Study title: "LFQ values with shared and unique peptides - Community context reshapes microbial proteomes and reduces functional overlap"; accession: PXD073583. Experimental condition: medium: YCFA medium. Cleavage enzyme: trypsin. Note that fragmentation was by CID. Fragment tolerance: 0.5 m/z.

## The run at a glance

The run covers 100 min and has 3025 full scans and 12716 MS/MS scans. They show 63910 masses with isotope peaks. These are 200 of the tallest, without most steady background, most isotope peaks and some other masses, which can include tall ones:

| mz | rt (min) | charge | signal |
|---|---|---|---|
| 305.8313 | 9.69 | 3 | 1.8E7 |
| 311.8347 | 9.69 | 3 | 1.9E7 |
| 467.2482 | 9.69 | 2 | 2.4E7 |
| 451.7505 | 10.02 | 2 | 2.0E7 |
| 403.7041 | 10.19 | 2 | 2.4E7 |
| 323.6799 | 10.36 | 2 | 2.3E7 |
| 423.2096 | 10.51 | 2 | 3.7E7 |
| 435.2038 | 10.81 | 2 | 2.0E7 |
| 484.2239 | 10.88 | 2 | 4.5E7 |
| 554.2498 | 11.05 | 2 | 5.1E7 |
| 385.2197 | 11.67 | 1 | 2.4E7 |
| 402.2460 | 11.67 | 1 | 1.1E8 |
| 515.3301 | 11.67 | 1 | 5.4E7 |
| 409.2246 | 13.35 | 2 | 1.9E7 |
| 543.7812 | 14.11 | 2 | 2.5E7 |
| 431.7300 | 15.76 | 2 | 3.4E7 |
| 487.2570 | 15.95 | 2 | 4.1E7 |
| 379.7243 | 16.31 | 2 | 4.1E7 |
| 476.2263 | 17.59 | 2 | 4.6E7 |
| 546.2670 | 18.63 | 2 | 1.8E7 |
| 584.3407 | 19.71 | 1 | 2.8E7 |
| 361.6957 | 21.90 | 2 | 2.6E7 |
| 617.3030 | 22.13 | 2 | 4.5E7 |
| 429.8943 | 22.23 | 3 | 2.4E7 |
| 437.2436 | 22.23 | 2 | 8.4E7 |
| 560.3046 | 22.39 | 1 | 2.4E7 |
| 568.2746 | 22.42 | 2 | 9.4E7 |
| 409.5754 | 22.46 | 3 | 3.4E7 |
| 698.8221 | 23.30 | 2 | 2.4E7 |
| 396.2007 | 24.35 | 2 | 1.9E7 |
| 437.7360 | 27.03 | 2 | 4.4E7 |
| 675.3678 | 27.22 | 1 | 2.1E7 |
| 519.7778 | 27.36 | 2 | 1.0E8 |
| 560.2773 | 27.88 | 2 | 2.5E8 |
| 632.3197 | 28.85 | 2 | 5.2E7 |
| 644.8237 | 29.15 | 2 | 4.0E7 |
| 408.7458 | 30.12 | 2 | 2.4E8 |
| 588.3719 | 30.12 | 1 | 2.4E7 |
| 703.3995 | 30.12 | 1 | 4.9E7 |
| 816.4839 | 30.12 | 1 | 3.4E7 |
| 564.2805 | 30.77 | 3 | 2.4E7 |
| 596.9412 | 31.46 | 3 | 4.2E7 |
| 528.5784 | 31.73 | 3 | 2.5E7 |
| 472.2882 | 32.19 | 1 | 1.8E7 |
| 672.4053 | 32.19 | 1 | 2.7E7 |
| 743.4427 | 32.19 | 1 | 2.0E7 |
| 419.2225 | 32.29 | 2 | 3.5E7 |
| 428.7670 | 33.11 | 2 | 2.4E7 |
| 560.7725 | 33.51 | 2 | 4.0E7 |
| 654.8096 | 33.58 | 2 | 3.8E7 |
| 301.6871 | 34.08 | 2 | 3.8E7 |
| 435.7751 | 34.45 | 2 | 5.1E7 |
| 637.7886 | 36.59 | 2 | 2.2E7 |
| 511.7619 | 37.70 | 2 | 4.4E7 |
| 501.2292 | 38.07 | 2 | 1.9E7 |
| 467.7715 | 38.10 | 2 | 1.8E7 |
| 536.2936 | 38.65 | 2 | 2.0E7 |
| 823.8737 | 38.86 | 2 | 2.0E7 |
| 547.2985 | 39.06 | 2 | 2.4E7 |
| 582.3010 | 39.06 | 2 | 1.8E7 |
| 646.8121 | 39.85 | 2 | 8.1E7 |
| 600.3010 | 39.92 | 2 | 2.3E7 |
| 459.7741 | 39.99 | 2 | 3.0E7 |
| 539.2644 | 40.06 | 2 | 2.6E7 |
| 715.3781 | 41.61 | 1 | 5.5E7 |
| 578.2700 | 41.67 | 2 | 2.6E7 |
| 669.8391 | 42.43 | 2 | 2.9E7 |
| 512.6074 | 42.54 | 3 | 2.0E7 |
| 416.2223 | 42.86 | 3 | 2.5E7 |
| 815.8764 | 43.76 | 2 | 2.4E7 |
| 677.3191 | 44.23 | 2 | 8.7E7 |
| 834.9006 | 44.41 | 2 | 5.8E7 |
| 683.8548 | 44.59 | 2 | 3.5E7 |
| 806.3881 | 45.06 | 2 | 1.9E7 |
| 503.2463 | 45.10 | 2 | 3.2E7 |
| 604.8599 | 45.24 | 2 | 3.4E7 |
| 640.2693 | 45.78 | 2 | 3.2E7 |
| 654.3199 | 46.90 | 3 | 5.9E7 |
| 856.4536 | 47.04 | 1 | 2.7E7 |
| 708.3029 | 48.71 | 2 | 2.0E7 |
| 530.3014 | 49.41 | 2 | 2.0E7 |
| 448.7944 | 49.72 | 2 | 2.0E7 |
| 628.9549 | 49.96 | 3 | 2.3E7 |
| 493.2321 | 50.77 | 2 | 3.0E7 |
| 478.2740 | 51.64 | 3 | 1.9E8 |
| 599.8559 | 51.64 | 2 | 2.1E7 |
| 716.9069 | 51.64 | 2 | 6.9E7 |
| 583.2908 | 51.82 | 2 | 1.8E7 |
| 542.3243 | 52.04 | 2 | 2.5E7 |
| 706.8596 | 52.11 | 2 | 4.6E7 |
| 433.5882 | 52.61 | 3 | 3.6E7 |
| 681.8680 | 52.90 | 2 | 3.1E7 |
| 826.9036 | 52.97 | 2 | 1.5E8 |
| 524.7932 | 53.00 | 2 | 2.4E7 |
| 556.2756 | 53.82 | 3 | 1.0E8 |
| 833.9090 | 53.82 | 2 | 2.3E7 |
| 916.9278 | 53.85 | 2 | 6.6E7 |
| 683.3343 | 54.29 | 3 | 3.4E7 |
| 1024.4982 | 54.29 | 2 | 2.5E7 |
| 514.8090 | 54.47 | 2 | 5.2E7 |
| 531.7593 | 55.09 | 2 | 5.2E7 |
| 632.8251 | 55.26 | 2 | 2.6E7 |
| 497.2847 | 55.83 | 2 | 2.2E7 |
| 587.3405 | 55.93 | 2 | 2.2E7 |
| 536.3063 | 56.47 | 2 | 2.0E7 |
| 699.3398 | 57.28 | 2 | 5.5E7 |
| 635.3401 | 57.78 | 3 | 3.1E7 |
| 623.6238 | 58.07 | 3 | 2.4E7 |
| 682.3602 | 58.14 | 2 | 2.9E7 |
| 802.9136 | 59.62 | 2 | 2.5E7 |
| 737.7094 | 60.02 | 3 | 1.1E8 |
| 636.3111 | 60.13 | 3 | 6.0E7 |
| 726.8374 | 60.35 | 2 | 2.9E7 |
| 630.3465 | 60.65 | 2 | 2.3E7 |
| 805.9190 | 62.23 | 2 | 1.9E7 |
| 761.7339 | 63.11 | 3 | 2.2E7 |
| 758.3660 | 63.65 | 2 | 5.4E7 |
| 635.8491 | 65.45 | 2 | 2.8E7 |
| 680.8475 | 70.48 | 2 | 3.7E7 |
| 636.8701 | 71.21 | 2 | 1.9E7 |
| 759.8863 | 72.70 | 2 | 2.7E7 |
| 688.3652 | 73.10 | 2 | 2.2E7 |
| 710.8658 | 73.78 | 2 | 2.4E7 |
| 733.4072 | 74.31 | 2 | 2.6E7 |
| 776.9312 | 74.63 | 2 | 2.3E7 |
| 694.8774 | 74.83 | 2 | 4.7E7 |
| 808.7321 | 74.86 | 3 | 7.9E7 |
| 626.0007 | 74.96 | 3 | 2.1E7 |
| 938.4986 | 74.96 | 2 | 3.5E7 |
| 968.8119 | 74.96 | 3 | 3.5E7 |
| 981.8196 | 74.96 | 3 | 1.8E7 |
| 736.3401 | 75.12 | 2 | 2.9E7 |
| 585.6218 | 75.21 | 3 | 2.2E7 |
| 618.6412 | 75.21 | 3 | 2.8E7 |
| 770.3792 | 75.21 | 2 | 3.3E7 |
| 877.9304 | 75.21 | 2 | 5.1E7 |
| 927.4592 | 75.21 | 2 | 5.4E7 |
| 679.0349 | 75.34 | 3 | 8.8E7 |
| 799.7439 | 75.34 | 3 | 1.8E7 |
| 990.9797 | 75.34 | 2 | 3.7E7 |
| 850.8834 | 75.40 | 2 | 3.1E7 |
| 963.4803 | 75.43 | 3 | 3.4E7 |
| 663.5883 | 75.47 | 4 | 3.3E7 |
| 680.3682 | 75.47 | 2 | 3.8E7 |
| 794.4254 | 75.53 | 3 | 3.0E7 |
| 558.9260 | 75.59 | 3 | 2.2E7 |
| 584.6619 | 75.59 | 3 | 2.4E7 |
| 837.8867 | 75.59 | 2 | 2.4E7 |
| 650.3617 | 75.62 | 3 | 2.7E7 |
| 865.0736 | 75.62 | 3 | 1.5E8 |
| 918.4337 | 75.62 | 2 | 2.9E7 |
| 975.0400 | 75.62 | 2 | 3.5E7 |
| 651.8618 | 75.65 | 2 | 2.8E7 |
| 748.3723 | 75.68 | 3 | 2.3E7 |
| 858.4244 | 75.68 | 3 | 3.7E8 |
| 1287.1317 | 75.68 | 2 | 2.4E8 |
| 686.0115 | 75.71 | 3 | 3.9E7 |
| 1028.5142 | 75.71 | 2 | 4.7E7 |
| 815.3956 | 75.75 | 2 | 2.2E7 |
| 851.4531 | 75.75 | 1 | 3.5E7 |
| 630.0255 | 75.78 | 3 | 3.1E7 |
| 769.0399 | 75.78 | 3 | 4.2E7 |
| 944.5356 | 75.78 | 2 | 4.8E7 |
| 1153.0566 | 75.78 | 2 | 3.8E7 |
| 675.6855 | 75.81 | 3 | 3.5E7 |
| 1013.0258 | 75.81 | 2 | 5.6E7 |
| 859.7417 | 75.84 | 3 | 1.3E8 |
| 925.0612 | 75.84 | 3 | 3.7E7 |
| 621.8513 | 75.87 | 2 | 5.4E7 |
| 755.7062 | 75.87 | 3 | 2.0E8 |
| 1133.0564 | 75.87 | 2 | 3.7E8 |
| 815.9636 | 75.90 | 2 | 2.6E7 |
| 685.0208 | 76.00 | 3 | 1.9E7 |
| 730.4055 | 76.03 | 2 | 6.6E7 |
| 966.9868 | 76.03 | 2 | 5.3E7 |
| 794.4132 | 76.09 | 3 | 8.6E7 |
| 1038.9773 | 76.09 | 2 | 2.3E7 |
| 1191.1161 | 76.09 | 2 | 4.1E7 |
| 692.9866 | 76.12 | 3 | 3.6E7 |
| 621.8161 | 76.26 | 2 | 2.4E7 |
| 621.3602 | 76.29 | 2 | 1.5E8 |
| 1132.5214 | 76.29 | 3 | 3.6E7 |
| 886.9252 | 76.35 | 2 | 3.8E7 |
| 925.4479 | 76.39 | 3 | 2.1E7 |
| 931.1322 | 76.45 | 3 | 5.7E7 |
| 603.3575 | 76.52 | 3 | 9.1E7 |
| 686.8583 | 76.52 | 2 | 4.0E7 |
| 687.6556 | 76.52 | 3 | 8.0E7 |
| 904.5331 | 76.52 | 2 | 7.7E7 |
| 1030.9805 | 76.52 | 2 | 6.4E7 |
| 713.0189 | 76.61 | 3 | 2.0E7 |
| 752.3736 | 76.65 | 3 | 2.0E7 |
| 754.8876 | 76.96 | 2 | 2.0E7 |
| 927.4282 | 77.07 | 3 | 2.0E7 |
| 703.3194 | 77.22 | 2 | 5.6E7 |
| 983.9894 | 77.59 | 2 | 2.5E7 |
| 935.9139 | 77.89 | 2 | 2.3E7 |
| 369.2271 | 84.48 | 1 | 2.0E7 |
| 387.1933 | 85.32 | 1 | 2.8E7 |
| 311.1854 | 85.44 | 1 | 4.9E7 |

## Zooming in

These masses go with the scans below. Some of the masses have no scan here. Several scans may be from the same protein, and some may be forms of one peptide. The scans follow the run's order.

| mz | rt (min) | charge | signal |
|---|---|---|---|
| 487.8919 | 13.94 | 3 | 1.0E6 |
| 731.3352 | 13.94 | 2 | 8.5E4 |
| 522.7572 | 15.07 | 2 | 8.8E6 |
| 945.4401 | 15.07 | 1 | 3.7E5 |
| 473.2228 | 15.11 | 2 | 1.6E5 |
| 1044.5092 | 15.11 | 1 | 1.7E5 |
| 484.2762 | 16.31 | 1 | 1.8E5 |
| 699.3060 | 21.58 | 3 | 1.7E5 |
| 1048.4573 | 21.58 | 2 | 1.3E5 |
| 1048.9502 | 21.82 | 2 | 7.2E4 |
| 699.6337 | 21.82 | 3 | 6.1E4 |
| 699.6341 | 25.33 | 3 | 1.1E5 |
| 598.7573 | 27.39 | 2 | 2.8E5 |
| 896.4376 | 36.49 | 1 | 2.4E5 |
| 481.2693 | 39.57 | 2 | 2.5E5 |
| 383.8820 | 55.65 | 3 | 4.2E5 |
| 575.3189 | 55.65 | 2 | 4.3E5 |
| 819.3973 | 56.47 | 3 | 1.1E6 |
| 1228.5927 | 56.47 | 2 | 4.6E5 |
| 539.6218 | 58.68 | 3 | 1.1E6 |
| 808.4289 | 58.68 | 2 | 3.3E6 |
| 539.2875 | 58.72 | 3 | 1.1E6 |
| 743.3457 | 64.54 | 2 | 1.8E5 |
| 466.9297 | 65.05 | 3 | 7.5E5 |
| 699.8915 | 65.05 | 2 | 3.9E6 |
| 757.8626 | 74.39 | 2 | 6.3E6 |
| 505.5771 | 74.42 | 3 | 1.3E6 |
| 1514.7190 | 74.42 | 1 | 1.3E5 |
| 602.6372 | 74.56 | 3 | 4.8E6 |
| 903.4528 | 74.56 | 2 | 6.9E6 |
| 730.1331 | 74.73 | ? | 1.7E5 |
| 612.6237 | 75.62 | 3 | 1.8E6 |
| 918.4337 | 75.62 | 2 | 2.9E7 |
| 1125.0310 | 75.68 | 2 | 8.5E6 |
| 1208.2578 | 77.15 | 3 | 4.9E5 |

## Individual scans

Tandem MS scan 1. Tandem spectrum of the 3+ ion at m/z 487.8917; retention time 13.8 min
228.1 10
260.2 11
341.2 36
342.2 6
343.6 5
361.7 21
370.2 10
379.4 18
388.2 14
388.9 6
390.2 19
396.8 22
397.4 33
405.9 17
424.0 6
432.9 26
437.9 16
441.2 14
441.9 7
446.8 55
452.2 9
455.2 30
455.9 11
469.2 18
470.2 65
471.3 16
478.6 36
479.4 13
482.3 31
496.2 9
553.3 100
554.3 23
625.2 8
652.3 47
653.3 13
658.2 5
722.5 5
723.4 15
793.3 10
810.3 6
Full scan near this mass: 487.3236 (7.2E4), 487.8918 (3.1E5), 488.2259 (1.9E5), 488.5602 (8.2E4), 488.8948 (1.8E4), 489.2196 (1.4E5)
Annotated peaks: 370.2 is b6²⁺ | 390.2 is y4 | 405.9 is b7²⁺ | 455.2 is b8²⁺ | 482.3 is prec-H2O³⁺ | 496.2 is b4 | 553.3 is y5 | 554.3 is y5 isotope | 625.2 is b5 | 652.3 is y6 | 653.3 is y6 isotope | 658.2 is b12²⁺ | 723.4 is y7 | 810.3 is b7
Proposed peptide: HKDDENAVYGGEK
Match confidence: near certain
Source protein: Multiple sugar transport system substrate-binding protein (SAMN02745229_02958, A0A1M6AGV5, Butyrivibrio fibrisolvens)

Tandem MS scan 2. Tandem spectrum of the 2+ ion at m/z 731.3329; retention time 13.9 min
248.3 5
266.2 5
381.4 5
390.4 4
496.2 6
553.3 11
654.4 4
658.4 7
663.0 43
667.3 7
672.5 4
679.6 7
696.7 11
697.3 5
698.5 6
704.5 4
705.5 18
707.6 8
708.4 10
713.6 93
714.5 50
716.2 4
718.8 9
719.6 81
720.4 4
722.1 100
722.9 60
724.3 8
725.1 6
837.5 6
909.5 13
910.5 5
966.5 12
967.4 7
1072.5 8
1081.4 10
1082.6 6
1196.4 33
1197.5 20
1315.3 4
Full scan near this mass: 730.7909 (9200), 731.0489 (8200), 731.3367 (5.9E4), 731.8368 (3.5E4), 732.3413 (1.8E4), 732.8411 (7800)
The same neutral mass as scan 1, at another charge and at about the same time. Recurring here: scan 1's b4, b12²⁺, y4 and y5.
Annotated peaks: 248.3 is b2-H2O | 266.2 is b2 | 381.4 is b3 | 390.4 is y4 | 496.2 is b4 | 553.3 is y5 | 658.4 is b12²⁺ | 663.0 is y12²⁺ | 705.5 is y7-H2O | 722.1 is prec-H2O²⁺ | 837.5 is y8 | 909.5 is b8 | 910.5 is b8 isotope | 966.5 is y9 | 967.4 is y9 isotope | 1072.5 is b9 | 1081.4 is y10 | 1082.6 is y10 isotope | 1196.4 is y11 | 1197.5 is y11 isotope
Proposed peptide: HKDDENAVYGGEK
Match confidence: near certain
Source protein: Multiple sugar transport system substrate-binding protein (SAMN02745229_02958, A0A1M6AGV5, Butyrivibrio fibrisolvens)

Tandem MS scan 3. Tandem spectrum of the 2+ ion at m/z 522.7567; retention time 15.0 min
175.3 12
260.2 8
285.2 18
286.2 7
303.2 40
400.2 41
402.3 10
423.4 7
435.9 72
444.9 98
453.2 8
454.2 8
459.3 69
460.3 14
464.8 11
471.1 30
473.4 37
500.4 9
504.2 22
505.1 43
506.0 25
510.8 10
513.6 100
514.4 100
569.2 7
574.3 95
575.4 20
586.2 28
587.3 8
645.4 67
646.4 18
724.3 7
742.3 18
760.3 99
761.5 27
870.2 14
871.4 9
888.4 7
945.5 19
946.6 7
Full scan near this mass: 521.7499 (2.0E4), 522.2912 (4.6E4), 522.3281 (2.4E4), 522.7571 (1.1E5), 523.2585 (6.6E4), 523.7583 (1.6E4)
Annotated peaks: 175.3 is y1 | 285.2 is b3 | 303.2 is y2 | 400.2 is b4 | 402.3 is y3 | 444.9 is y8²⁺ | 453.2 is b5-H2O | 454.2 is b5-NH3 | 459.3 is y4 | 460.3 is y4 isotope | 471.1 is b5 | 473.4 is y9²⁺ | 513.6 is prec-H2O²⁺ | 569.2 is b6-NH3 | 574.3 is y5 | 575.4 is y5 isotope | 586.2 is b6 | 587.3 is b6 isotope | 645.4 is y6 | 646.4 is y6 isotope | 724.3 is b8-H2O | 742.3 is b8 | 760.3 is y7 | 761.5 is y7 isotope | 870.2 is b9 | 871.4 is b9 isotope | 888.4 is y8 | 945.5 is y9 | 946.6 is y9 isotope
Proposed peptide: VGQDADGVQR
Match confidence: near certain
Source protein: Multiple sugar transport system substrate-binding protein (SAMN02745229_02958, A0A1M6AGV5, Butyrivibrio fibrisolvens)

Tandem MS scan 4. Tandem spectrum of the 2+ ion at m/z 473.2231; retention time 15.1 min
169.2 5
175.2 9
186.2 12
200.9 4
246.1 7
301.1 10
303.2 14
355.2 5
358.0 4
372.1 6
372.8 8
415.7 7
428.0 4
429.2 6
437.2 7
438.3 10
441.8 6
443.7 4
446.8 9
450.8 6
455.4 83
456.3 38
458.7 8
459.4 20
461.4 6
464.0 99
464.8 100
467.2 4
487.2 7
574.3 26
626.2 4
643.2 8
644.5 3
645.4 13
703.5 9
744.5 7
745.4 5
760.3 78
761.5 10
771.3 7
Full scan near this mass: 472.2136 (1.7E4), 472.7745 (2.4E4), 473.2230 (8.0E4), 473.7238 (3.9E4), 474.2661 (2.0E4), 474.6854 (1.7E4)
Compared with scan 3, the neutral mass is about 99.07 Da lighter. The two peak together, so the shorter may have broken off the longer in the ion source. Recurring here: scan 3's y1, y2, y4, y5, y6 and y7. Shifted by that mass: scan 3's b3 to 186.2 (b2 here), b4 to 301.1 (b3 here), b5 to 372.1 (b4 here), b6 to 487.2 (b5 here), b8 to 643.2 (b7 here).
Annotated peaks: 169.2 is b2-NH3 | 175.2 is y1 | 186.2 is b2 | 301.1 is b3 | 303.2 is y2 | 355.2 is b4-NH3 | 372.1 is b4 | 459.4 is y4 | 464.0 is prec-H2O²⁺ | 487.2 is b5 | 574.3 is y5 | 626.2 is b7-NH3 | 643.2 is b7 | 645.4 is y6 | 760.3 is y7 | 761.5 is y7 isotope | 771.3 is b8
Proposed peptide: GQDADGVQR
Match confidence: near certain
Source protein: Multiple sugar transport system substrate-binding protein (SAMN02745229_02958, A0A1M6AGV5, Butyrivibrio fibrisolvens)

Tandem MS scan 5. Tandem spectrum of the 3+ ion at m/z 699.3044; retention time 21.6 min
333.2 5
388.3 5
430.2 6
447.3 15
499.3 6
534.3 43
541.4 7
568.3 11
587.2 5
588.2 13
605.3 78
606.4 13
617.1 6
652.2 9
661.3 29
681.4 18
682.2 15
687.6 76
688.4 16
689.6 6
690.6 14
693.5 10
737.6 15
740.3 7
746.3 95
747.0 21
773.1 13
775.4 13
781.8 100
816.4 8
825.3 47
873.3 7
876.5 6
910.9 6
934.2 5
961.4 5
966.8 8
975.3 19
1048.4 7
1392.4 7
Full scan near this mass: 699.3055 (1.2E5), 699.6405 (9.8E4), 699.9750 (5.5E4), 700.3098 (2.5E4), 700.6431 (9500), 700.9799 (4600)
Annotated peaks: 333.2 is y3 | 388.3 is y8²⁺ | 430.2 is y4-NH3 | 447.3 is y4 | 499.3 is b6-NH3 | 534.3 is y5 | 568.3 is b12²⁺ | 588.2 is y6-NH3 or b13-H2O²⁺ | 605.3 is y6 | 606.4 is y6 isotope | 617.1 is b7 | 652.2 is b14-H2O²⁺ | 661.3 is b14²⁺ | 693.5 is prec-H2O³⁺ | 737.6 is b16-H2O²⁺ | 740.3 is y15²⁺ | 746.3 is b16²⁺ | 773.1 is b17-H2O²⁺ | 775.4 is y8 | 781.8 is b17²⁺ | 816.4 is b18-H2O²⁺ | 825.3 is b18²⁺ | 873.3 is b19-H2O²⁺ | 876.5 is y18²⁺ | 910.9 is b20²⁺ | 961.4 is y10 | 966.8 is b21-H2O²⁺ | 975.3 is b21²⁺
Proposed peptide: TGADNGTSTENSGEAVASNGEK
Match confidence: near certain
Source protein: Multiple sugar transport system substrate-binding protein (SAMN02745229_02958, A0A1M6AGV5, Butyrivibrio fibrisolvens)

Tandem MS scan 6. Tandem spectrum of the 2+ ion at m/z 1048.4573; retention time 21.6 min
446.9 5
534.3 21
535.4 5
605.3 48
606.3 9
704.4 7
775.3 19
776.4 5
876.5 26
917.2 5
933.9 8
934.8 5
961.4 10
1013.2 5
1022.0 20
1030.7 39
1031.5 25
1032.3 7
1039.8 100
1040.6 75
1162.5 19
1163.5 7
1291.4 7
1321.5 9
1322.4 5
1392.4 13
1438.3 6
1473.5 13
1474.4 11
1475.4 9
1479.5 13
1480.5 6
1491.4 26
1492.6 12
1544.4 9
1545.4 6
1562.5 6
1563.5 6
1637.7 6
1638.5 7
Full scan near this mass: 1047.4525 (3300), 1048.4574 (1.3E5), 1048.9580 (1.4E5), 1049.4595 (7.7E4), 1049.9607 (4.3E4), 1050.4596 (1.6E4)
Same neutral mass as scan 5, at another charge and at about the same time. Shared peaks include scan 5's y4, y5, y6, y8, y10 and y18²⁺.
Annotated peaks: 446.9 is y4 | 534.3 is y5 | 535.4 is y5 isotope | 605.3 is y6 | 606.3 is y6 isotope | 704.4 is y7 | 775.3 is y8 | 776.4 is y8 isotope | 876.5 is y18²⁺ | 917.2 is b10-NH3 | 933.9 is y19²⁺ | 961.4 is y10 | 1039.8 is prec-H2O²⁺ | 1162.5 is y12 | 1163.5 is y12 isotope | 1291.4 is y13 | 1321.5 is b14 | 1322.4 is b14 isotope | 1392.4 is b15 or y14 | 1473.5 is b16-H2O | 1474.4 is b16-H2O isotope | 1479.5 is y15 | 1480.5 is y15 isotope | 1491.4 is b16 | 1492.6 is b16 isotope | 1544.4 is b17-H2O | 1637.7 is y17
Proposed peptide: TGADNGTSTENSGEAVASNGEK
Match confidence: near certain
Source protein: Multiple sugar transport system substrate-binding protein (SAMN02745229_02958, A0A1M6AGV5, Butyrivibrio fibrisolvens)

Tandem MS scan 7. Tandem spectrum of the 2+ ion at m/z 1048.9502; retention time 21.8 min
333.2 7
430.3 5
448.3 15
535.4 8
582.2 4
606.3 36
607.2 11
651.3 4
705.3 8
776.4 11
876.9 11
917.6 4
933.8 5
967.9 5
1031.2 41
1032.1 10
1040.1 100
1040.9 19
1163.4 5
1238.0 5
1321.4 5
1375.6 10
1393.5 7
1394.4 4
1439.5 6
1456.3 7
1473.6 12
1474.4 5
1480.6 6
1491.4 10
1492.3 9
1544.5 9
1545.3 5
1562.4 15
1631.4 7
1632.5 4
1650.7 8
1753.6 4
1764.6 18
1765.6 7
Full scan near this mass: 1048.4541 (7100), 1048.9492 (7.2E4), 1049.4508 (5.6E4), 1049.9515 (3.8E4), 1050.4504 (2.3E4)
Against scan 6, the neutral mass is about 0.99 Da heavier. Shared peaks include that scan's b14, b16 and y18²⁺.
Annotated peaks: 333.2 is y3 | 430.3 is y4-H2O | 448.3 is y4 | 535.4 is y5 | 582.2 is y12²⁺ | 606.3 is y6 | 607.2 is y6 isotope | 705.3 is y7 | 776.4 is y8 | 876.9 is y18²⁺ | 917.6 is b10-NH3 | 1040.1 is prec-H2O²⁺ | 1163.4 is y12 | 1321.4 is b14 | 1375.6 is b15-NH3 or y14-H2O | 1393.5 is y14 | 1394.4 is y14 isotope | 1473.6 is b16-H2O | 1474.4 is b16-H2O isotope | 1480.6 is y15 | 1491.4 is b16 | 1492.3 is b16 isotope | 1544.5 is b17-H2O | 1545.3 is b17-H2O isotope | 1562.4 is b17 | 1764.6 is b19 | 1765.6 is b19 isotope
Proposed peptide: TGADNGTSTENSGEAVASN(+0.98)GEK
Match confidence: very likely
Source protein: Multiple sugar transport system substrate-binding protein (SAMN02745229_02958, A0A1M6AGV5, Butyrivibrio fibrisolvens)

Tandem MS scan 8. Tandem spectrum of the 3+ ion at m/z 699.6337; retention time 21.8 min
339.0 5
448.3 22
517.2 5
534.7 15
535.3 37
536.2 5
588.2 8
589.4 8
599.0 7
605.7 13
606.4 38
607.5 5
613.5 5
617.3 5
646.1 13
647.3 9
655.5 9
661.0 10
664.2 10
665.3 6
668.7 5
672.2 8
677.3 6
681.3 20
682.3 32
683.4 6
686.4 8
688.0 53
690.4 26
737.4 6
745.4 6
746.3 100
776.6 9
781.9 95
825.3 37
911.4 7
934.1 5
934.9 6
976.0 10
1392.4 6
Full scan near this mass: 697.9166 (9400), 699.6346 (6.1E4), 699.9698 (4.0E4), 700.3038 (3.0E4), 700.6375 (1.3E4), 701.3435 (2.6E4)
Same neutral mass as scan 7, in a different charge state and at about the same time. Shared peaks include that scan's y4, y5, y6 and y8.
Annotated peaks: 448.3 is y4 | 517.2 is y5-H2O | 535.3 is y5 | 536.2 is y5 isotope | 606.4 is y6 | 607.5 is y6 isotope | 617.3 is b7 | 686.4 is b8-H2O | 688.0 is b15-H2O²⁺ | 737.4 is b16-H2O²⁺ | 746.3 is b16²⁺ | 776.6 is y8 | 781.9 is b17²⁺ | 825.3 is b18²⁺ | 911.4 is b20²⁺ | 976.0 is b21²⁺ | 1392.4 is b15
Proposed peptide: TGADNGTSTENSGEAVASN(+0.98)GEK
Match confidence: very likely
Source protein: Multiple sugar transport system substrate-binding protein (SAMN02745229_02958, A0A1M6AGV5, Butyrivibrio fibrisolvens)

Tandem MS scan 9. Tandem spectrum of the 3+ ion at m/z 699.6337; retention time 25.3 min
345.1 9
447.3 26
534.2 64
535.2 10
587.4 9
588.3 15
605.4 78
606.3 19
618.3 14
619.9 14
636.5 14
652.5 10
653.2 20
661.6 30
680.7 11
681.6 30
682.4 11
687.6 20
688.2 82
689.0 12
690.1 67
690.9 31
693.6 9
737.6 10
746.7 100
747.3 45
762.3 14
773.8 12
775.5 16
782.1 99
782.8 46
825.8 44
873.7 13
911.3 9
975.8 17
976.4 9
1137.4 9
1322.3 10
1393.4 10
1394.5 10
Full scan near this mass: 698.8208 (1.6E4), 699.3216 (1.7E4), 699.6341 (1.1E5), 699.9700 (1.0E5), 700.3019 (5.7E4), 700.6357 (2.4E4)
The same precursor as scan 8, but 3 min later. A modification may sit on another residue here, which would move the fragments between the two sites. Recurring here: scan 8's b16²⁺, b20²⁺ and b21²⁺.
Annotated peaks: 345.1 is b4 | 447.3 is y4 | 534.2 is y5 | 535.2 is y5 isotope | 587.4 is y6-H2O | 588.3 is y6-NH3 or b13-H2O²⁺ | 605.4 is y6 | 606.3 is y6 isotope | 618.3 is b7 | 661.6 is b14²⁺ | 693.6 is prec-H2O³⁺ | 746.7 is b16²⁺ | 775.5 is y8 | 782.8 is b17²⁺ | 825.8 is b18²⁺ | 911.3 is b20²⁺ | 975.8 is b21²⁺ | 1322.3 is b14
Proposed peptide: TGADN(+0.98)GTSTENSGEAVASNGEK
Match confidence: likely
Source protein: Multiple sugar transport system substrate-binding protein (SAMN02745229_02958, A0A1M6AGV5, Butyrivibrio fibrisolvens), if the peptide is right

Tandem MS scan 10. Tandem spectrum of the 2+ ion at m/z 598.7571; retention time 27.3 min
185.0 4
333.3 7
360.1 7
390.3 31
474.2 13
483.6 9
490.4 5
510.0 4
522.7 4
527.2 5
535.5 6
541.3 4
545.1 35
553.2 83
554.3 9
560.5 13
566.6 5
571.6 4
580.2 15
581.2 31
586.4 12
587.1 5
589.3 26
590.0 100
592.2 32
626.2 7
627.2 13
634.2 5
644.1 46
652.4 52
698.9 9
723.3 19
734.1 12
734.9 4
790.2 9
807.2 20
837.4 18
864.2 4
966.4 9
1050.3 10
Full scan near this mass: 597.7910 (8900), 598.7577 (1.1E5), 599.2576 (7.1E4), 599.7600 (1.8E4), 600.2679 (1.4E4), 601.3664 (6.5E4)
Against scan 2, the neutral mass is about 265.15 Da lighter. Shared peaks include that scan's y4, y5, y8 and y9. Moved by the same mass: that scan's b8 to 644.1 (b6 here), b9 to 807.2 (b7 here).
Annotated peaks: 333.3 is y3 | 360.1 is b3 | 390.3 is y4 | 474.2 is b4 | 483.6 is y9²⁺ | 527.2 is b5-H2O | 541.3 is y10²⁺ | 545.1 is b5 | 553.2 is y5 | 554.3 is y5 isotope | 590.0 is prec-H2O²⁺ | 626.2 is b6-H2O | 627.2 is b6-NH3 | 634.2 is y6-H2O | 644.1 is b6 | 652.4 is y6 | 723.3 is y7 | 790.2 is b7-NH3 | 807.2 is b7 | 837.4 is y8 | 864.2 is b8 | 966.4 is y9 | 1050.3 is b10
Proposed peptide: DDENAVYGGEK
Match confidence: near certain
Source protein: Multiple sugar transport system substrate-binding protein (SAMN02745229_02958, A0A1M6AGV5, Butyrivibrio fibrisolvens)

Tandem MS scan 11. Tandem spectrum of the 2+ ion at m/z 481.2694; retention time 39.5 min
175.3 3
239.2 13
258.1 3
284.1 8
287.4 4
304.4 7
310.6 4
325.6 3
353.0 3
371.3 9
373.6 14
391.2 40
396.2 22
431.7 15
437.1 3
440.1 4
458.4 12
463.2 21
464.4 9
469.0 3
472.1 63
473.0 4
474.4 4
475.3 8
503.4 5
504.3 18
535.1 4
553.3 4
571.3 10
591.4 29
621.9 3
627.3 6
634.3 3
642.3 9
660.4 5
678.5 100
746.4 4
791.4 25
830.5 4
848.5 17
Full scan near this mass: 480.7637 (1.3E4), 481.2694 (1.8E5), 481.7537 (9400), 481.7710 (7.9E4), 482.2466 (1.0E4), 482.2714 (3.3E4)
Annotated peaks: 175.3 is y1 | 284.1 is b3 | 371.3 is b4 | 391.2 is y3 | 396.2 is y7²⁺ | 458.4 is b5 | 472.1 is prec-H2O²⁺ | 504.3 is y4 | 553.3 is b6-H2O | 571.3 is b6 | 591.4 is y5 | 660.4 is y6-H2O | 678.5 is y6 | 791.4 is y7 | 830.5 is y8-H2O | 848.5 is y8
Proposed peptide: IGISSLSER
Match confidence: near certain
Source protein: Multiple sugar transport system substrate-binding protein (SAMN02745229_02958, A0A1M6AGV5, Butyrivibrio fibrisolvens)

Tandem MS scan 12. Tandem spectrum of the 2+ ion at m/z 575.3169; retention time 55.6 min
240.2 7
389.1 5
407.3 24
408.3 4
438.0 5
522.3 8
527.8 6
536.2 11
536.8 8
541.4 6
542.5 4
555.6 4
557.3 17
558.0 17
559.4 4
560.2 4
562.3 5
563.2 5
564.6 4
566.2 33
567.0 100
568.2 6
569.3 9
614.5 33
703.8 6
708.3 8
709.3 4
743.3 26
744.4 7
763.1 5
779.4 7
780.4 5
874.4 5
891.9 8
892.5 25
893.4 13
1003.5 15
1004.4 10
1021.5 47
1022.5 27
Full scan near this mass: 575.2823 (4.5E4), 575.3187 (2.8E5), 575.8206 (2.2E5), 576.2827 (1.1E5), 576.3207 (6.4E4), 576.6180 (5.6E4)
Annotated peaks: 240.2 is b2-H2O | 407.3 is y3 | 408.3 is y3 isotope | 522.3 is y4 | 566.2 is prec-H2O²⁺ | 708.3 is y5 | 709.3 is y5 isotope | 743.3 is b6 | 744.4 is b6 isotope | 779.4 is y6 | 874.4 is y7-H2O | 892.5 is y7 | 893.4 is y7 isotope | 1003.5 is b8 | 1004.4 is b8 isotope | 1021.5 is y8 | 1022.5 is y8 isotope
Proposed peptide: KELAWDFIK
Match confidence: near certain
Source protein: Multiple sugar transport system substrate-binding protein (SAMN02745229_02958, A0A1M6AGV5, Butyrivibrio fibrisolvens)

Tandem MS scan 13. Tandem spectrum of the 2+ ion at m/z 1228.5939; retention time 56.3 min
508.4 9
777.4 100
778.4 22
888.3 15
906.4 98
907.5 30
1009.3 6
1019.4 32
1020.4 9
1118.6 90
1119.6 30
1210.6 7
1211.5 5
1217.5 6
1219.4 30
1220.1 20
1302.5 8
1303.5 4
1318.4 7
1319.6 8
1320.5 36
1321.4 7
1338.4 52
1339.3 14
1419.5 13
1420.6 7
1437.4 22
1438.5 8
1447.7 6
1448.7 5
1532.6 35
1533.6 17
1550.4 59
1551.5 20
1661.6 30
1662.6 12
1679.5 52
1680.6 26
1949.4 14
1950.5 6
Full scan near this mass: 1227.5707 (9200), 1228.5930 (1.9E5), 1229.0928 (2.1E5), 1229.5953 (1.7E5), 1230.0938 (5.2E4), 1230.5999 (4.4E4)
Annotated peaks: 508.4 is y4 | 777.4 is y7 | 778.4 is y7 isotope | 888.3 is y8-H2O | 906.4 is y8 | 907.5 is y8 isotope | 1009.3 is b9 | 1019.4 is y9 | 1020.4 is y9 isotope | 1118.6 is y10 | 1119.6 is y10 isotope | 1217.5 is y11 | 1219.4 is prec-H2O²⁺ | 1318.4 is y12 | 1320.5 is b12-H2O | 1338.4 is b12 | 1339.3 is b12 isotope | 1419.5 is b13-H2O | 1437.4 is b13 | 1438.5 is b13 isotope | 1447.7 is y13 | 1448.7 is y13 isotope | 1532.6 is b14-H2O | 1533.6 is b14-H2O isotope | 1550.4 is b14 | 1551.5 is b14 isotope | 1661.6 is b15-H2O | 1662.6 is b15-H2O isotope | 1679.5 is b15 | 1680.6 is b15 isotope
Proposed peptide: YTEQTGTEVETVVIEPGDYPTK
Match confidence: very likely
Source protein: Multiple sugar transport system substrate-binding protein (SAMN02745229_02958, A0A1M6AGV5, Butyrivibrio fibrisolvens)

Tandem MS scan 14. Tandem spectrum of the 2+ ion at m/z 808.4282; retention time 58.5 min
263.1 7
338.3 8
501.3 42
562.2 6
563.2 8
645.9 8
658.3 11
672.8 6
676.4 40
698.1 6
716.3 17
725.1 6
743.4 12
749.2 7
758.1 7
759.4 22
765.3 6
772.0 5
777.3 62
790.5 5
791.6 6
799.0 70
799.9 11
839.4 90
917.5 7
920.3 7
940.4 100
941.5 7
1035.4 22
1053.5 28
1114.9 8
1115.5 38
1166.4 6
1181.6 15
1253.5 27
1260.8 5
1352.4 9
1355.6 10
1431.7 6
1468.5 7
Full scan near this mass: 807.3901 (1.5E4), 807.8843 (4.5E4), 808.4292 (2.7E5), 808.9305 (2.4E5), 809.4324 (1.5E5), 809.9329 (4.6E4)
Annotated peaks: 338.3 is y2 | 501.3 is y3 | 563.2 is b5 | 658.3 is b6-H2O | 672.8 is y11²⁺ | 676.4 is b6 | 716.3 is y12²⁺ | 759.4 is b7-H2O | 777.3 is b7 | 799.0 is prec-H2O²⁺ | 839.4 is y7 | 917.5 is a9 | 940.4 is y8 | 941.5 is y8 isotope | 1035.4 is y9-H2O | 1053.5 is y9 | 1115.5 is b11 | 1181.6 is y10 | 1260.8 is b12-H2O | 1431.7 is y12
Proposed peptide: AISYQITPAGIYYR
Match confidence: near certain
Source protein: Multiple sugar transport system substrate-binding protein (SAMN02745229_02958, A0A1M6AGV5, Butyrivibrio fibrisolvens)

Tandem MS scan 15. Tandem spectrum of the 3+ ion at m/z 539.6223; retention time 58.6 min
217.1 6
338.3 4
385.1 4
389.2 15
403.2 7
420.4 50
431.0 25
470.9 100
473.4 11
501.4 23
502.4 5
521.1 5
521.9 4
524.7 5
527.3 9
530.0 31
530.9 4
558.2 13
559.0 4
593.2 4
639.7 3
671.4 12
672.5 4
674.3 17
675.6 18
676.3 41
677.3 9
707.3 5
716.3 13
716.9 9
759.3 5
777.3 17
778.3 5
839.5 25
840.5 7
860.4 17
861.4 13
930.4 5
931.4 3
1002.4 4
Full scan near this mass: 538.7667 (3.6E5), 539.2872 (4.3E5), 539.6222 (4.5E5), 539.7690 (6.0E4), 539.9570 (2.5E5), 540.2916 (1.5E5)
Annotated peaks: 338.3 is y2 | 389.2 is b7²⁺ | 420.4 is y7²⁺ | 470.9 is y8²⁺ | 473.4 is b9²⁺ | 501.4 is y3 | 502.4 is y3 isotope | 527.3 is y9²⁺ | 558.2 is b11²⁺ | 671.4 is y5 | 672.5 is y5 isotope | 676.3 is b6 | 677.3 is b6 isotope | 716.3 is y12²⁺ | 777.3 is b7 | 778.3 is b7 isotope | 839.5 is y7 | 840.5 is y7 isotope | 1002.4 is b10
Proposed peptide: AISYQITPAGIYYR via the M+1 peak
Match confidence: near certain
Source protein: Multiple sugar transport system substrate-binding protein (SAMN02745229_02958, A0A1M6AGV5, Butyrivibrio fibrisolvens)

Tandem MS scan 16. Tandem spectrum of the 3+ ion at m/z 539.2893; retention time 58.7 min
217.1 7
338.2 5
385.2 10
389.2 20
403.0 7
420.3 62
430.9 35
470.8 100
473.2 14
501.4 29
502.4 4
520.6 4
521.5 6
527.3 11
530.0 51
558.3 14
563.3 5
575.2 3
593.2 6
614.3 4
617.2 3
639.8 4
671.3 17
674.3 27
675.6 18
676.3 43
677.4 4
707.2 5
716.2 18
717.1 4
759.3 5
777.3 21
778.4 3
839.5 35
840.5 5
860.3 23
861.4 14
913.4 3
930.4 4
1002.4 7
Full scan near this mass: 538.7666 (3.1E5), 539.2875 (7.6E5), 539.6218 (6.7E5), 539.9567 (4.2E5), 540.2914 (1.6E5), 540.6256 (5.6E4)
The same neutral mass as scan 14, at another charge and at about the same time. The peaks in common include scan 14's b5, b6, b7, y2, y3, y7 and y12²⁺.
Annotated peaks: 338.2 is y2 | 389.2 is b7²⁺ | 420.3 is y7²⁺ | 470.8 is y8²⁺ | 473.2 is b9²⁺ | 501.4 is y3 | 502.4 is y3 isotope | 527.3 is y9²⁺ | 558.3 is b11²⁺ | 563.3 is b5 | 614.3 is y4 | 639.8 is b12²⁺ | 671.3 is y5 | 676.3 is b6 | 677.4 is b6 isotope | 716.2 is y12²⁺ | 759.3 is b7-H2O | 777.3 is b7 | 778.4 is b7 isotope | 839.5 is y7 | 840.5 is y7 isotope | 1002.4 is b10
Proposed peptide: AISYQITPAGIYYR
Match confidence: near certain
Source protein: Multiple sugar transport system substrate-binding protein (SAMN02745229_02958, A0A1M6AGV5, Butyrivibrio fibrisolvens)

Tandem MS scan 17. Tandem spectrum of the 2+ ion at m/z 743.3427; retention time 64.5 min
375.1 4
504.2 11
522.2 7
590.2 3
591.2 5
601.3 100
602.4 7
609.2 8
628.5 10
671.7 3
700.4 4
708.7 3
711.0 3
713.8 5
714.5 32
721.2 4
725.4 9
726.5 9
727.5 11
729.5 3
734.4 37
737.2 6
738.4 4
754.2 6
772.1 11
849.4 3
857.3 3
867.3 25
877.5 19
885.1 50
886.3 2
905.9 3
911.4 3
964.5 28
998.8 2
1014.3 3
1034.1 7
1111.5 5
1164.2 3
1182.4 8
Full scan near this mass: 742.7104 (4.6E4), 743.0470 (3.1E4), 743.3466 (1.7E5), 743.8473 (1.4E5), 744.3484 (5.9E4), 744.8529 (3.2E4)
Annotated peaks: 375.1 is b4 | 504.2 is y4 | 522.2 is b5 | 591.2 is b6-H2O | 601.3 is y5 | 602.4 is y5 isotope | 609.2 is b6 | 714.5 is y6 | 734.4 is prec-H2O²⁺ | 754.2 is b7-H2O | 772.1 is b7 | 867.3 is b8-H2O | 877.5 is y7 | 964.5 is y8 | 1111.5 is y9 | 1182.4 is b11
Proposed peptide: SGDDFSYLPSIER
Match confidence: very likely
Source protein: Beta sliding clamp (SAMN02745229_03280, A0A1M6C615, Butyrivibrio fibrisolvens)

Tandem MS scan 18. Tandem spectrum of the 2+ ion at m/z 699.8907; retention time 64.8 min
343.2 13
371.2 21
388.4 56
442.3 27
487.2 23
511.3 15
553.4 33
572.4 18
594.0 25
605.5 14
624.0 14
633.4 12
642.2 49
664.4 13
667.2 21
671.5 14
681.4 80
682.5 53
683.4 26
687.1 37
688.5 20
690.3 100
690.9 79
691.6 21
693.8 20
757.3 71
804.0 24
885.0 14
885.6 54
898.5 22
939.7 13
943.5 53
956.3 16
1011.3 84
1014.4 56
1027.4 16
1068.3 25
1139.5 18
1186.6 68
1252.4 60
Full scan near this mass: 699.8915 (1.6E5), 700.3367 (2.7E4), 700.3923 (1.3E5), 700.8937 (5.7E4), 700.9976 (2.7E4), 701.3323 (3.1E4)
Annotated peaks: 371.2 is y4-NH3 | 388.4 is y4 | 572.4 is y6 | 594.0 is y12²⁺ | 642.2 is b6 | 690.9 is prec-H2O²⁺ | 757.3 is y8 | 898.5 is b9 | 943.5 is y9 | 1011.3 is b10 | 1014.4 is y10 | 1068.3 is b11 | 1139.5 is b12 | 1186.6 is y12 | 1252.4 is b13
Proposed peptide: VIGDAWGQAIGAIK
Match confidence: near certain
Source protein: Multiple sugar transport system substrate-binding protein (SAMN02745229_02958, A0A1M6AGV5, Butyrivibrio fibrisolvens)

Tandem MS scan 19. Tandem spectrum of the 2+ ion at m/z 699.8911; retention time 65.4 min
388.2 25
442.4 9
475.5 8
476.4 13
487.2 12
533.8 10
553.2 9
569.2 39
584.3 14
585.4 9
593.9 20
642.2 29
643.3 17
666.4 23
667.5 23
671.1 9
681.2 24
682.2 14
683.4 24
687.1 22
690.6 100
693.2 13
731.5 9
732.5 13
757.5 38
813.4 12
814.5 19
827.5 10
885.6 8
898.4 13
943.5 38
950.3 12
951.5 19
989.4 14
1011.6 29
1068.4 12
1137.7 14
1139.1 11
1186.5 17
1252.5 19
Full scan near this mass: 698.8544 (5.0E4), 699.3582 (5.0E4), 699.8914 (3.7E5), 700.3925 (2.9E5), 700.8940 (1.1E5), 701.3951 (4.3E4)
The same precursor as scan 18. Shared peaks include that scan's b10, b11, b13, y4, y8, y9, y12 and y12²⁺.
Annotated peaks: 388.2 is y4 | 593.9 is y12²⁺ | 642.2 is b6 | 681.2 is b7-H2O | 683.4 is y7-NH3 | 690.6 is prec-H2O²⁺ | 757.5 is y8 | 827.5 is b8 | 898.4 is b9 | 943.5 is y9 | 1011.6 is b10 | 1068.4 is b11 | 1186.5 is y12 | 1252.5 is b13
Proposed peptide: VIGDAWGQAIGAIK
Match confidence: near certain
Source protein: Multiple sugar transport system substrate-binding protein (SAMN02745229_02958, A0A1M6AGV5, Butyrivibrio fibrisolvens)

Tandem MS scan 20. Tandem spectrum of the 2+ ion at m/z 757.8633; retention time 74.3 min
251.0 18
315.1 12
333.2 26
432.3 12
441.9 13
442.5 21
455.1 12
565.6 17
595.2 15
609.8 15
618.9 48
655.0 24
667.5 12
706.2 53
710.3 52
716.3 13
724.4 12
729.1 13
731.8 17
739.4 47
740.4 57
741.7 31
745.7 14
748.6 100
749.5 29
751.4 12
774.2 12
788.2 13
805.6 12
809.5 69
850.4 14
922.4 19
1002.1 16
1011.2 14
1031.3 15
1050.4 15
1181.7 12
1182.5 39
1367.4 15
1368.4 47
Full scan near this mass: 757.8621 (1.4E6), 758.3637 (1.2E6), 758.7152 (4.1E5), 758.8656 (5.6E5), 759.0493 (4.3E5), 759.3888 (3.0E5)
Annotated peaks: 251.0 is a2 | 315.1 is y2-H2O | 333.2 is y2 | 432.3 is y3 | 595.2 is y4 | 609.8 is y10-H2O²⁺ | 618.9 is y10²⁺ | 706.2 is b6 | 710.3 is y5 | 748.6 is prec-H2O²⁺ | 788.2 is b7-NH3 | 809.5 is y6 | 922.4 is y7 | 1050.4 is y8 | 1182.5 is b10 | 1368.4 is b11
Proposed peptide: DYEGQIVDYVWK
Match confidence: near certain
Source protein: Multiple sugar transport system substrate-binding protein (SAMN02745229_02958, A0A1M6AGV5, Butyrivibrio fibrisolvens)

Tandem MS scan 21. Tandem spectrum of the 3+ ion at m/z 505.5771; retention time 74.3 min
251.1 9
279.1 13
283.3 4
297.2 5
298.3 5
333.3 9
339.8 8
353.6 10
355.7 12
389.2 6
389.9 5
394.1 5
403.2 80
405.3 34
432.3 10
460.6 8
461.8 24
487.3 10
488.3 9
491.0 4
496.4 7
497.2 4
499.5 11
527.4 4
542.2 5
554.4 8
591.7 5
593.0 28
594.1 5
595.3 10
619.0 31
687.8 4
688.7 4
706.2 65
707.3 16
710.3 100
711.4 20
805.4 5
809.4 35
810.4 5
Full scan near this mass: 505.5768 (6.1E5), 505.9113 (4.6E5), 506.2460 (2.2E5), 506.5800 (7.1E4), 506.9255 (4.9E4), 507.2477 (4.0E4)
The same neutral mass as scan 20, at another charge and at about the same time. Recurring here: that scan's b6, y2, y3, y4, y5, y6 and y10²⁺.
Annotated peaks: 251.1 is a2 | 279.1 is b2 | 333.3 is y2 | 353.6 is b6²⁺ | 355.7 is y5²⁺ | 403.2 is b7²⁺ | 405.3 is y6²⁺ | 432.3 is y3 | 460.6 is b8²⁺ | 461.8 is y7²⁺ | 499.5 is prec-H2O³⁺ | 542.2 is b9²⁺ | 554.4 is y9²⁺ | 591.7 is b10²⁺ | 595.3 is y4 | 619.0 is y10²⁺ | 706.2 is b6 | 707.3 is b6 isotope | 710.3 is y5 | 711.4 is y5 isotope | 805.4 is b7 | 809.4 is y6 | 810.4 is y6 isotope
Proposed peptide: DYEGQIVDYVWK
Match confidence: near certain
Source protein: Multiple sugar transport system substrate-binding protein (SAMN02745229_02958, A0A1M6AGV5, Butyrivibrio fibrisolvens)

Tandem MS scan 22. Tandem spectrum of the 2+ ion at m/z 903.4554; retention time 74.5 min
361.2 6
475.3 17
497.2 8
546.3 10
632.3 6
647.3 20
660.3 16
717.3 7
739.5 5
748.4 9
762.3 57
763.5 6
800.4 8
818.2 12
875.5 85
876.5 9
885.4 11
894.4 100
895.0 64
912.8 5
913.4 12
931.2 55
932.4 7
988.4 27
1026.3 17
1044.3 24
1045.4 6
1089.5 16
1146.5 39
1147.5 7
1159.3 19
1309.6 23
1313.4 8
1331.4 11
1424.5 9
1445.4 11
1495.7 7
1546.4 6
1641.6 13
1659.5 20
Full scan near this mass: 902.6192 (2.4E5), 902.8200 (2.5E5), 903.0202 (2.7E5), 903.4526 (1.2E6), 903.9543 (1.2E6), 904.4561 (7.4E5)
Annotated peaks: 361.2 is y3 | 475.3 is y4 | 497.2 is b4 | 546.3 is y5 | 632.3 is a5 | 647.3 is y6 | 660.3 is b5 | 717.3 is b6 | 739.5 is y14-H2O²⁺ | 748.4 is y14²⁺ | 762.3 is y7 | 800.4 is b7-H2O | 818.2 is b7 | 875.5 is y8 | 876.5 is y8 isotope | 894.4 is prec-H2O²⁺ | 913.4 is b8-H2O | 931.2 is b8 | 932.4 is b8 isotope | 988.4 is y9 | 1026.3 is b9-H2O | 1044.3 is b9 | 1045.4 is b9 isotope | 1089.5 is y10 | 1146.5 is y11 | 1147.5 is y11 isotope | 1159.3 is b10 | 1309.6 is y12 | 1313.4 is b12-H2O | 1331.4 is b12 | 1424.5 is y13 | 1445.4 is b13 | 1495.7 is y14 | 1546.4 is b14 | 1641.6 is b15-H2O | 1659.5 is b15
Proposed peptide: YFADYGTILDTANTLK
Match confidence: near certain
Source protein: Multiple sugar transport system substrate-binding protein (SAMN02745229_02958, A0A1M6AGV5, Butyrivibrio fibrisolvens)

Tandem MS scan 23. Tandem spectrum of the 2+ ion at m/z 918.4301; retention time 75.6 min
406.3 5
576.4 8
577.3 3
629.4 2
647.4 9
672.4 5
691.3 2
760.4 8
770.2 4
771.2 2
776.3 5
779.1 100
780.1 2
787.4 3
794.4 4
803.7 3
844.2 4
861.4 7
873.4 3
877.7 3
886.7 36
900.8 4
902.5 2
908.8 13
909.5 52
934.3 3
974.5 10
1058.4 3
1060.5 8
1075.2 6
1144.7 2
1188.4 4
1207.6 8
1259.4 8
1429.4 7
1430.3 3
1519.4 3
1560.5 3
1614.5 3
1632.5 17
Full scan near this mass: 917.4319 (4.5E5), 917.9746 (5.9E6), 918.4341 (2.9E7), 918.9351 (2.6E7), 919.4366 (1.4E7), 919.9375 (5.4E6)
Annotated peaks: 629.4 is b6 | 672.4 is y6 | 776.3 is b7 | 787.4 is y7 | 902.5 is y8 | 909.5 is prec-H2O²⁺ | 1060.5 is y10 | 1207.6 is y11
Proposed peptide: DIATEVFGTDDPEEIGK
Match confidence: near certain
Source protein: Multiple sugar transport system substrate-binding protein (SAMN02745229_02958, A0A1M6AGV5, Butyrivibrio fibrisolvens)

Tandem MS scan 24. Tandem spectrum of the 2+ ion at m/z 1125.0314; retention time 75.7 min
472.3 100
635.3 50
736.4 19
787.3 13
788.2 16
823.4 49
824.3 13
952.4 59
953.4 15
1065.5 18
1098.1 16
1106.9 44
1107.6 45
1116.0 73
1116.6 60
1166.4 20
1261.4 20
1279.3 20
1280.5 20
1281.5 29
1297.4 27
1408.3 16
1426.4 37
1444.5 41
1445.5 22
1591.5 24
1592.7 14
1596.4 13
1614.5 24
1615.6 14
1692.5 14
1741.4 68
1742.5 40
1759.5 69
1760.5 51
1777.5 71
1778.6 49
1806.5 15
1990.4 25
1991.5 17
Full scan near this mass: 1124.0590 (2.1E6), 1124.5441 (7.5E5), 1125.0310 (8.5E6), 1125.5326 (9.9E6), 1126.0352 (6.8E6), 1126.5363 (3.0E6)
Annotated peaks: 472.3 is y4 | 635.3 is y5 | 736.4 is y6 | 787.3 is b7-H2O | 788.2 is b7-NH3 | 823.4 is y7 | 824.3 is y7 isotope | 952.4 is y8 | 953.4 is y8 isotope | 1065.5 is y9 | 1116.0 is prec-H2O²⁺ | 1166.4 is y10 | 1279.3 is b11-H2O | 1281.5 is y11 | 1297.4 is b11 | 1408.3 is b12-H2O | 1426.4 is b12 | 1444.5 is y12 | 1445.5 is y12 isotope | 1591.5 is y13 | 1592.7 is y13 isotope | 1596.4 is b14-H2O | 1614.5 is b14 | 1615.6 is b14 isotope | 1692.5 is y14 | 1759.5 is b15-H2O | 1760.5 is b15-H2O isotope | 1777.5 is b15 | 1778.6 is b15 isotope | 1806.5 is y15
Proposed peptide: EEALNTFYDTIESTYPDIK
Match confidence: near certain
Source protein: Multiple sugar transport system substrate-binding protein (SAMN02745229_02958, A0A1M6AGV5, Butyrivibrio fibrisolvens)

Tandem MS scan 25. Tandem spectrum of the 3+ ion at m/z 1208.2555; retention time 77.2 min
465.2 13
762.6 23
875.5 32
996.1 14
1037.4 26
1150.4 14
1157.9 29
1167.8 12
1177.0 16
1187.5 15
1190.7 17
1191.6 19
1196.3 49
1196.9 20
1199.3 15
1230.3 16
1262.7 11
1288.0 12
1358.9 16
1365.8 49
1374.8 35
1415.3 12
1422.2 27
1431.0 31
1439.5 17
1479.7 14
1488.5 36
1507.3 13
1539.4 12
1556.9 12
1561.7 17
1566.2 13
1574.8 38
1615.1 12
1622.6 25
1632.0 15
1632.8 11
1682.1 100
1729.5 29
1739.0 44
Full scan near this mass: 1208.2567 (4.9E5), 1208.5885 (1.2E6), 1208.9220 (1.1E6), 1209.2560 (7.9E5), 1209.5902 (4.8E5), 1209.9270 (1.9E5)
Annotated peaks: 762.6 is y7 | 875.5 is y8 | 996.1 is y18²⁺ | 1157.9 is b21²⁺ | 1230.3 is y22²⁺ or b22-H2O²⁺ | 1288.0 is y23²⁺ | 1365.8 is b25-H2O²⁺ | 1374.8 is b25²⁺ | 1415.3 is y26-H2O²⁺ | 1422.2 is b26-H2O²⁺ | 1431.0 is b26²⁺ | 1479.7 is b27-H2O²⁺ | 1488.5 is b27²⁺ | 1539.4 is b28²⁺ | 1566.2 is b29-NH3²⁺ or b29-H2O²⁺ | 1574.8 is b29²⁺ | 1632.0 is b30²⁺ | 1682.1 is b31²⁺ | 1739.0 is b32²⁺
Proposed peptide: DIATEVFGTDDPEEIGKYFADYGTILDTANTLK
Match confidence: very likely
Source protein: Multiple sugar transport system substrate-binding protein (SAMN02745229_02958, A0A1M6AGV5, Butyrivibrio fibrisolvens)

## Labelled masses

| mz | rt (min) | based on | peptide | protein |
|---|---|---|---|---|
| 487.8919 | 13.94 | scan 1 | HKDDENAVYGGEK | Multiple sugar transport system substrate-binding protein (A0A1M6AGV5) |
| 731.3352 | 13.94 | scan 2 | HKDDENAVYGGEK | Multiple sugar transport system substrate-binding protein (A0A1M6AGV5) |
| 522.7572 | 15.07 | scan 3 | VGQDADGVQR | Multiple sugar transport system substrate-binding protein (A0A1M6AGV5) |
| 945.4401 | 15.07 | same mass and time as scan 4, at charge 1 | GQDADGVQR | Multiple sugar transport system substrate-binding protein (A0A1M6AGV5) |
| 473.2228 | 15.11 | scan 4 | GQDADGVQR | Multiple sugar transport system substrate-binding protein (A0A1M6AGV5) |
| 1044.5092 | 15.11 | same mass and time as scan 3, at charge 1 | VGQDADGVQR | Multiple sugar transport system substrate-binding protein (A0A1M6AGV5) |
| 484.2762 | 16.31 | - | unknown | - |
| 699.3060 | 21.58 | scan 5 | TGADNGTSTENSGEAVASNGEK | Multiple sugar transport system substrate-binding protein (A0A1M6AGV5) |
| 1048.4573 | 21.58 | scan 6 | TGADNGTSTENSGEAVASNGEK | Multiple sugar transport system substrate-binding protein (A0A1M6AGV5) |
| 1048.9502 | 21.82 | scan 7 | TGADNGTSTENSGEAVASN(+0.98)GEK | Multiple sugar transport system substrate-binding protein (A0A1M6AGV5) |
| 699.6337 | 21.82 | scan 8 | TGADNGTSTENSGEAVASN(+0.98)GEK | Multiple sugar transport system substrate-binding protein (A0A1M6AGV5) |
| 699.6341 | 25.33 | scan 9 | TGADN(+0.98)GTSTENSGEAVASNGEK (uncertain) | Multiple sugar transport system substrate-binding protein (A0A1M6AGV5), if the peptide is right |
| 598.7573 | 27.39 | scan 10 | DDENAVYGGEK | Multiple sugar transport system substrate-binding protein (A0A1M6AGV5) |
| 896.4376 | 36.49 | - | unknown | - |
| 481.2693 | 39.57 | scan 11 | IGISSLSER | Multiple sugar transport system substrate-binding protein (A0A1M6AGV5) |
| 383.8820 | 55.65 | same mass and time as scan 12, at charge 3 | KELAWDFIK | Multiple sugar transport system substrate-binding protein (A0A1M6AGV5) |
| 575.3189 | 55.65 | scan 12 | KELAWDFIK | Multiple sugar transport system substrate-binding protein (A0A1M6AGV5) |
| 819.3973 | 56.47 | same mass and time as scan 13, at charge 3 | YTEQTGTEVETVVIEPGDYPTK | Multiple sugar transport system substrate-binding protein (A0A1M6AGV5) |
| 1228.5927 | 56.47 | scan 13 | YTEQTGTEVETVVIEPGDYPTK | Multiple sugar transport system substrate-binding protein (A0A1M6AGV5) |
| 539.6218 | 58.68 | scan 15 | AISYQITPAGIYYR via the M+1 peak | Multiple sugar transport system substrate-binding protein (A0A1M6AGV5) |
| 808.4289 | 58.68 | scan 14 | AISYQITPAGIYYR | Multiple sugar transport system substrate-binding protein (A0A1M6AGV5) |
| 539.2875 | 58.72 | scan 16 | AISYQITPAGIYYR | Multiple sugar transport system substrate-binding protein (A0A1M6AGV5) |
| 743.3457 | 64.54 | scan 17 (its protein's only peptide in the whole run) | SGDDFSYLPSIER | Beta sliding clamp (A0A1M6C615) (rests on one peptide) |
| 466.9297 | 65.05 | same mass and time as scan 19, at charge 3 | VIGDAWGQAIGAIK | Multiple sugar transport system substrate-binding protein (A0A1M6AGV5) |
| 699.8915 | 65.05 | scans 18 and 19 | VIGDAWGQAIGAIK | Multiple sugar transport system substrate-binding protein (A0A1M6AGV5) |
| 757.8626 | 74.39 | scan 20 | DYEGQIVDYVWK | Multiple sugar transport system substrate-binding protein (A0A1M6AGV5) |
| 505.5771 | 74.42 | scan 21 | DYEGQIVDYVWK | Multiple sugar transport system substrate-binding protein (A0A1M6AGV5) |
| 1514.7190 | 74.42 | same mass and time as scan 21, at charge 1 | DYEGQIVDYVWK | Multiple sugar transport system substrate-binding protein (A0A1M6AGV5) |
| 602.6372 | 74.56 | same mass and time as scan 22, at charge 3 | YFADYGTILDTANTLK | Multiple sugar transport system substrate-binding protein (A0A1M6AGV5) |
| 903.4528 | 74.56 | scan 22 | YFADYGTILDTANTLK | Multiple sugar transport system substrate-binding protein (A0A1M6AGV5) |
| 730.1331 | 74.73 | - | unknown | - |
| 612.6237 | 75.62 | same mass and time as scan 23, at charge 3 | DIATEVFGTDDPEEIGK | Multiple sugar transport system substrate-binding protein (A0A1M6AGV5) |
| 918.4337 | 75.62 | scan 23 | DIATEVFGTDDPEEIGK | Multiple sugar transport system substrate-binding protein (A0A1M6AGV5) |
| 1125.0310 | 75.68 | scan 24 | EEALNTFYDTIESTYPDIK | Multiple sugar transport system substrate-binding protein (A0A1M6AGV5) |
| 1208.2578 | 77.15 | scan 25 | DIATEVFGTDDPEEIGKYFADYGTILDTANTLK | Multiple sugar transport system substrate-binding protein (A0A1M6AGV5) |

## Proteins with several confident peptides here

- Scans 1, 2, 3, 4, 5, 6, 7, 8, 10, 11, 12, 13, 14, 15, 16, 18, 19, 20, 21, 22, 23, 24 and 25: 15 peptides of Multiple sugar transport system substrate-binding protein (SAMN02745229_02958, A0A1M6AGV5, Butyrivibrio fibrisolvens). These scans cover residues 30-51, 68-89, 130-165, 167-199, 342-359, 389-401, 424-437 and 444-462 of its 465 residues. Scan 9 may belong here too.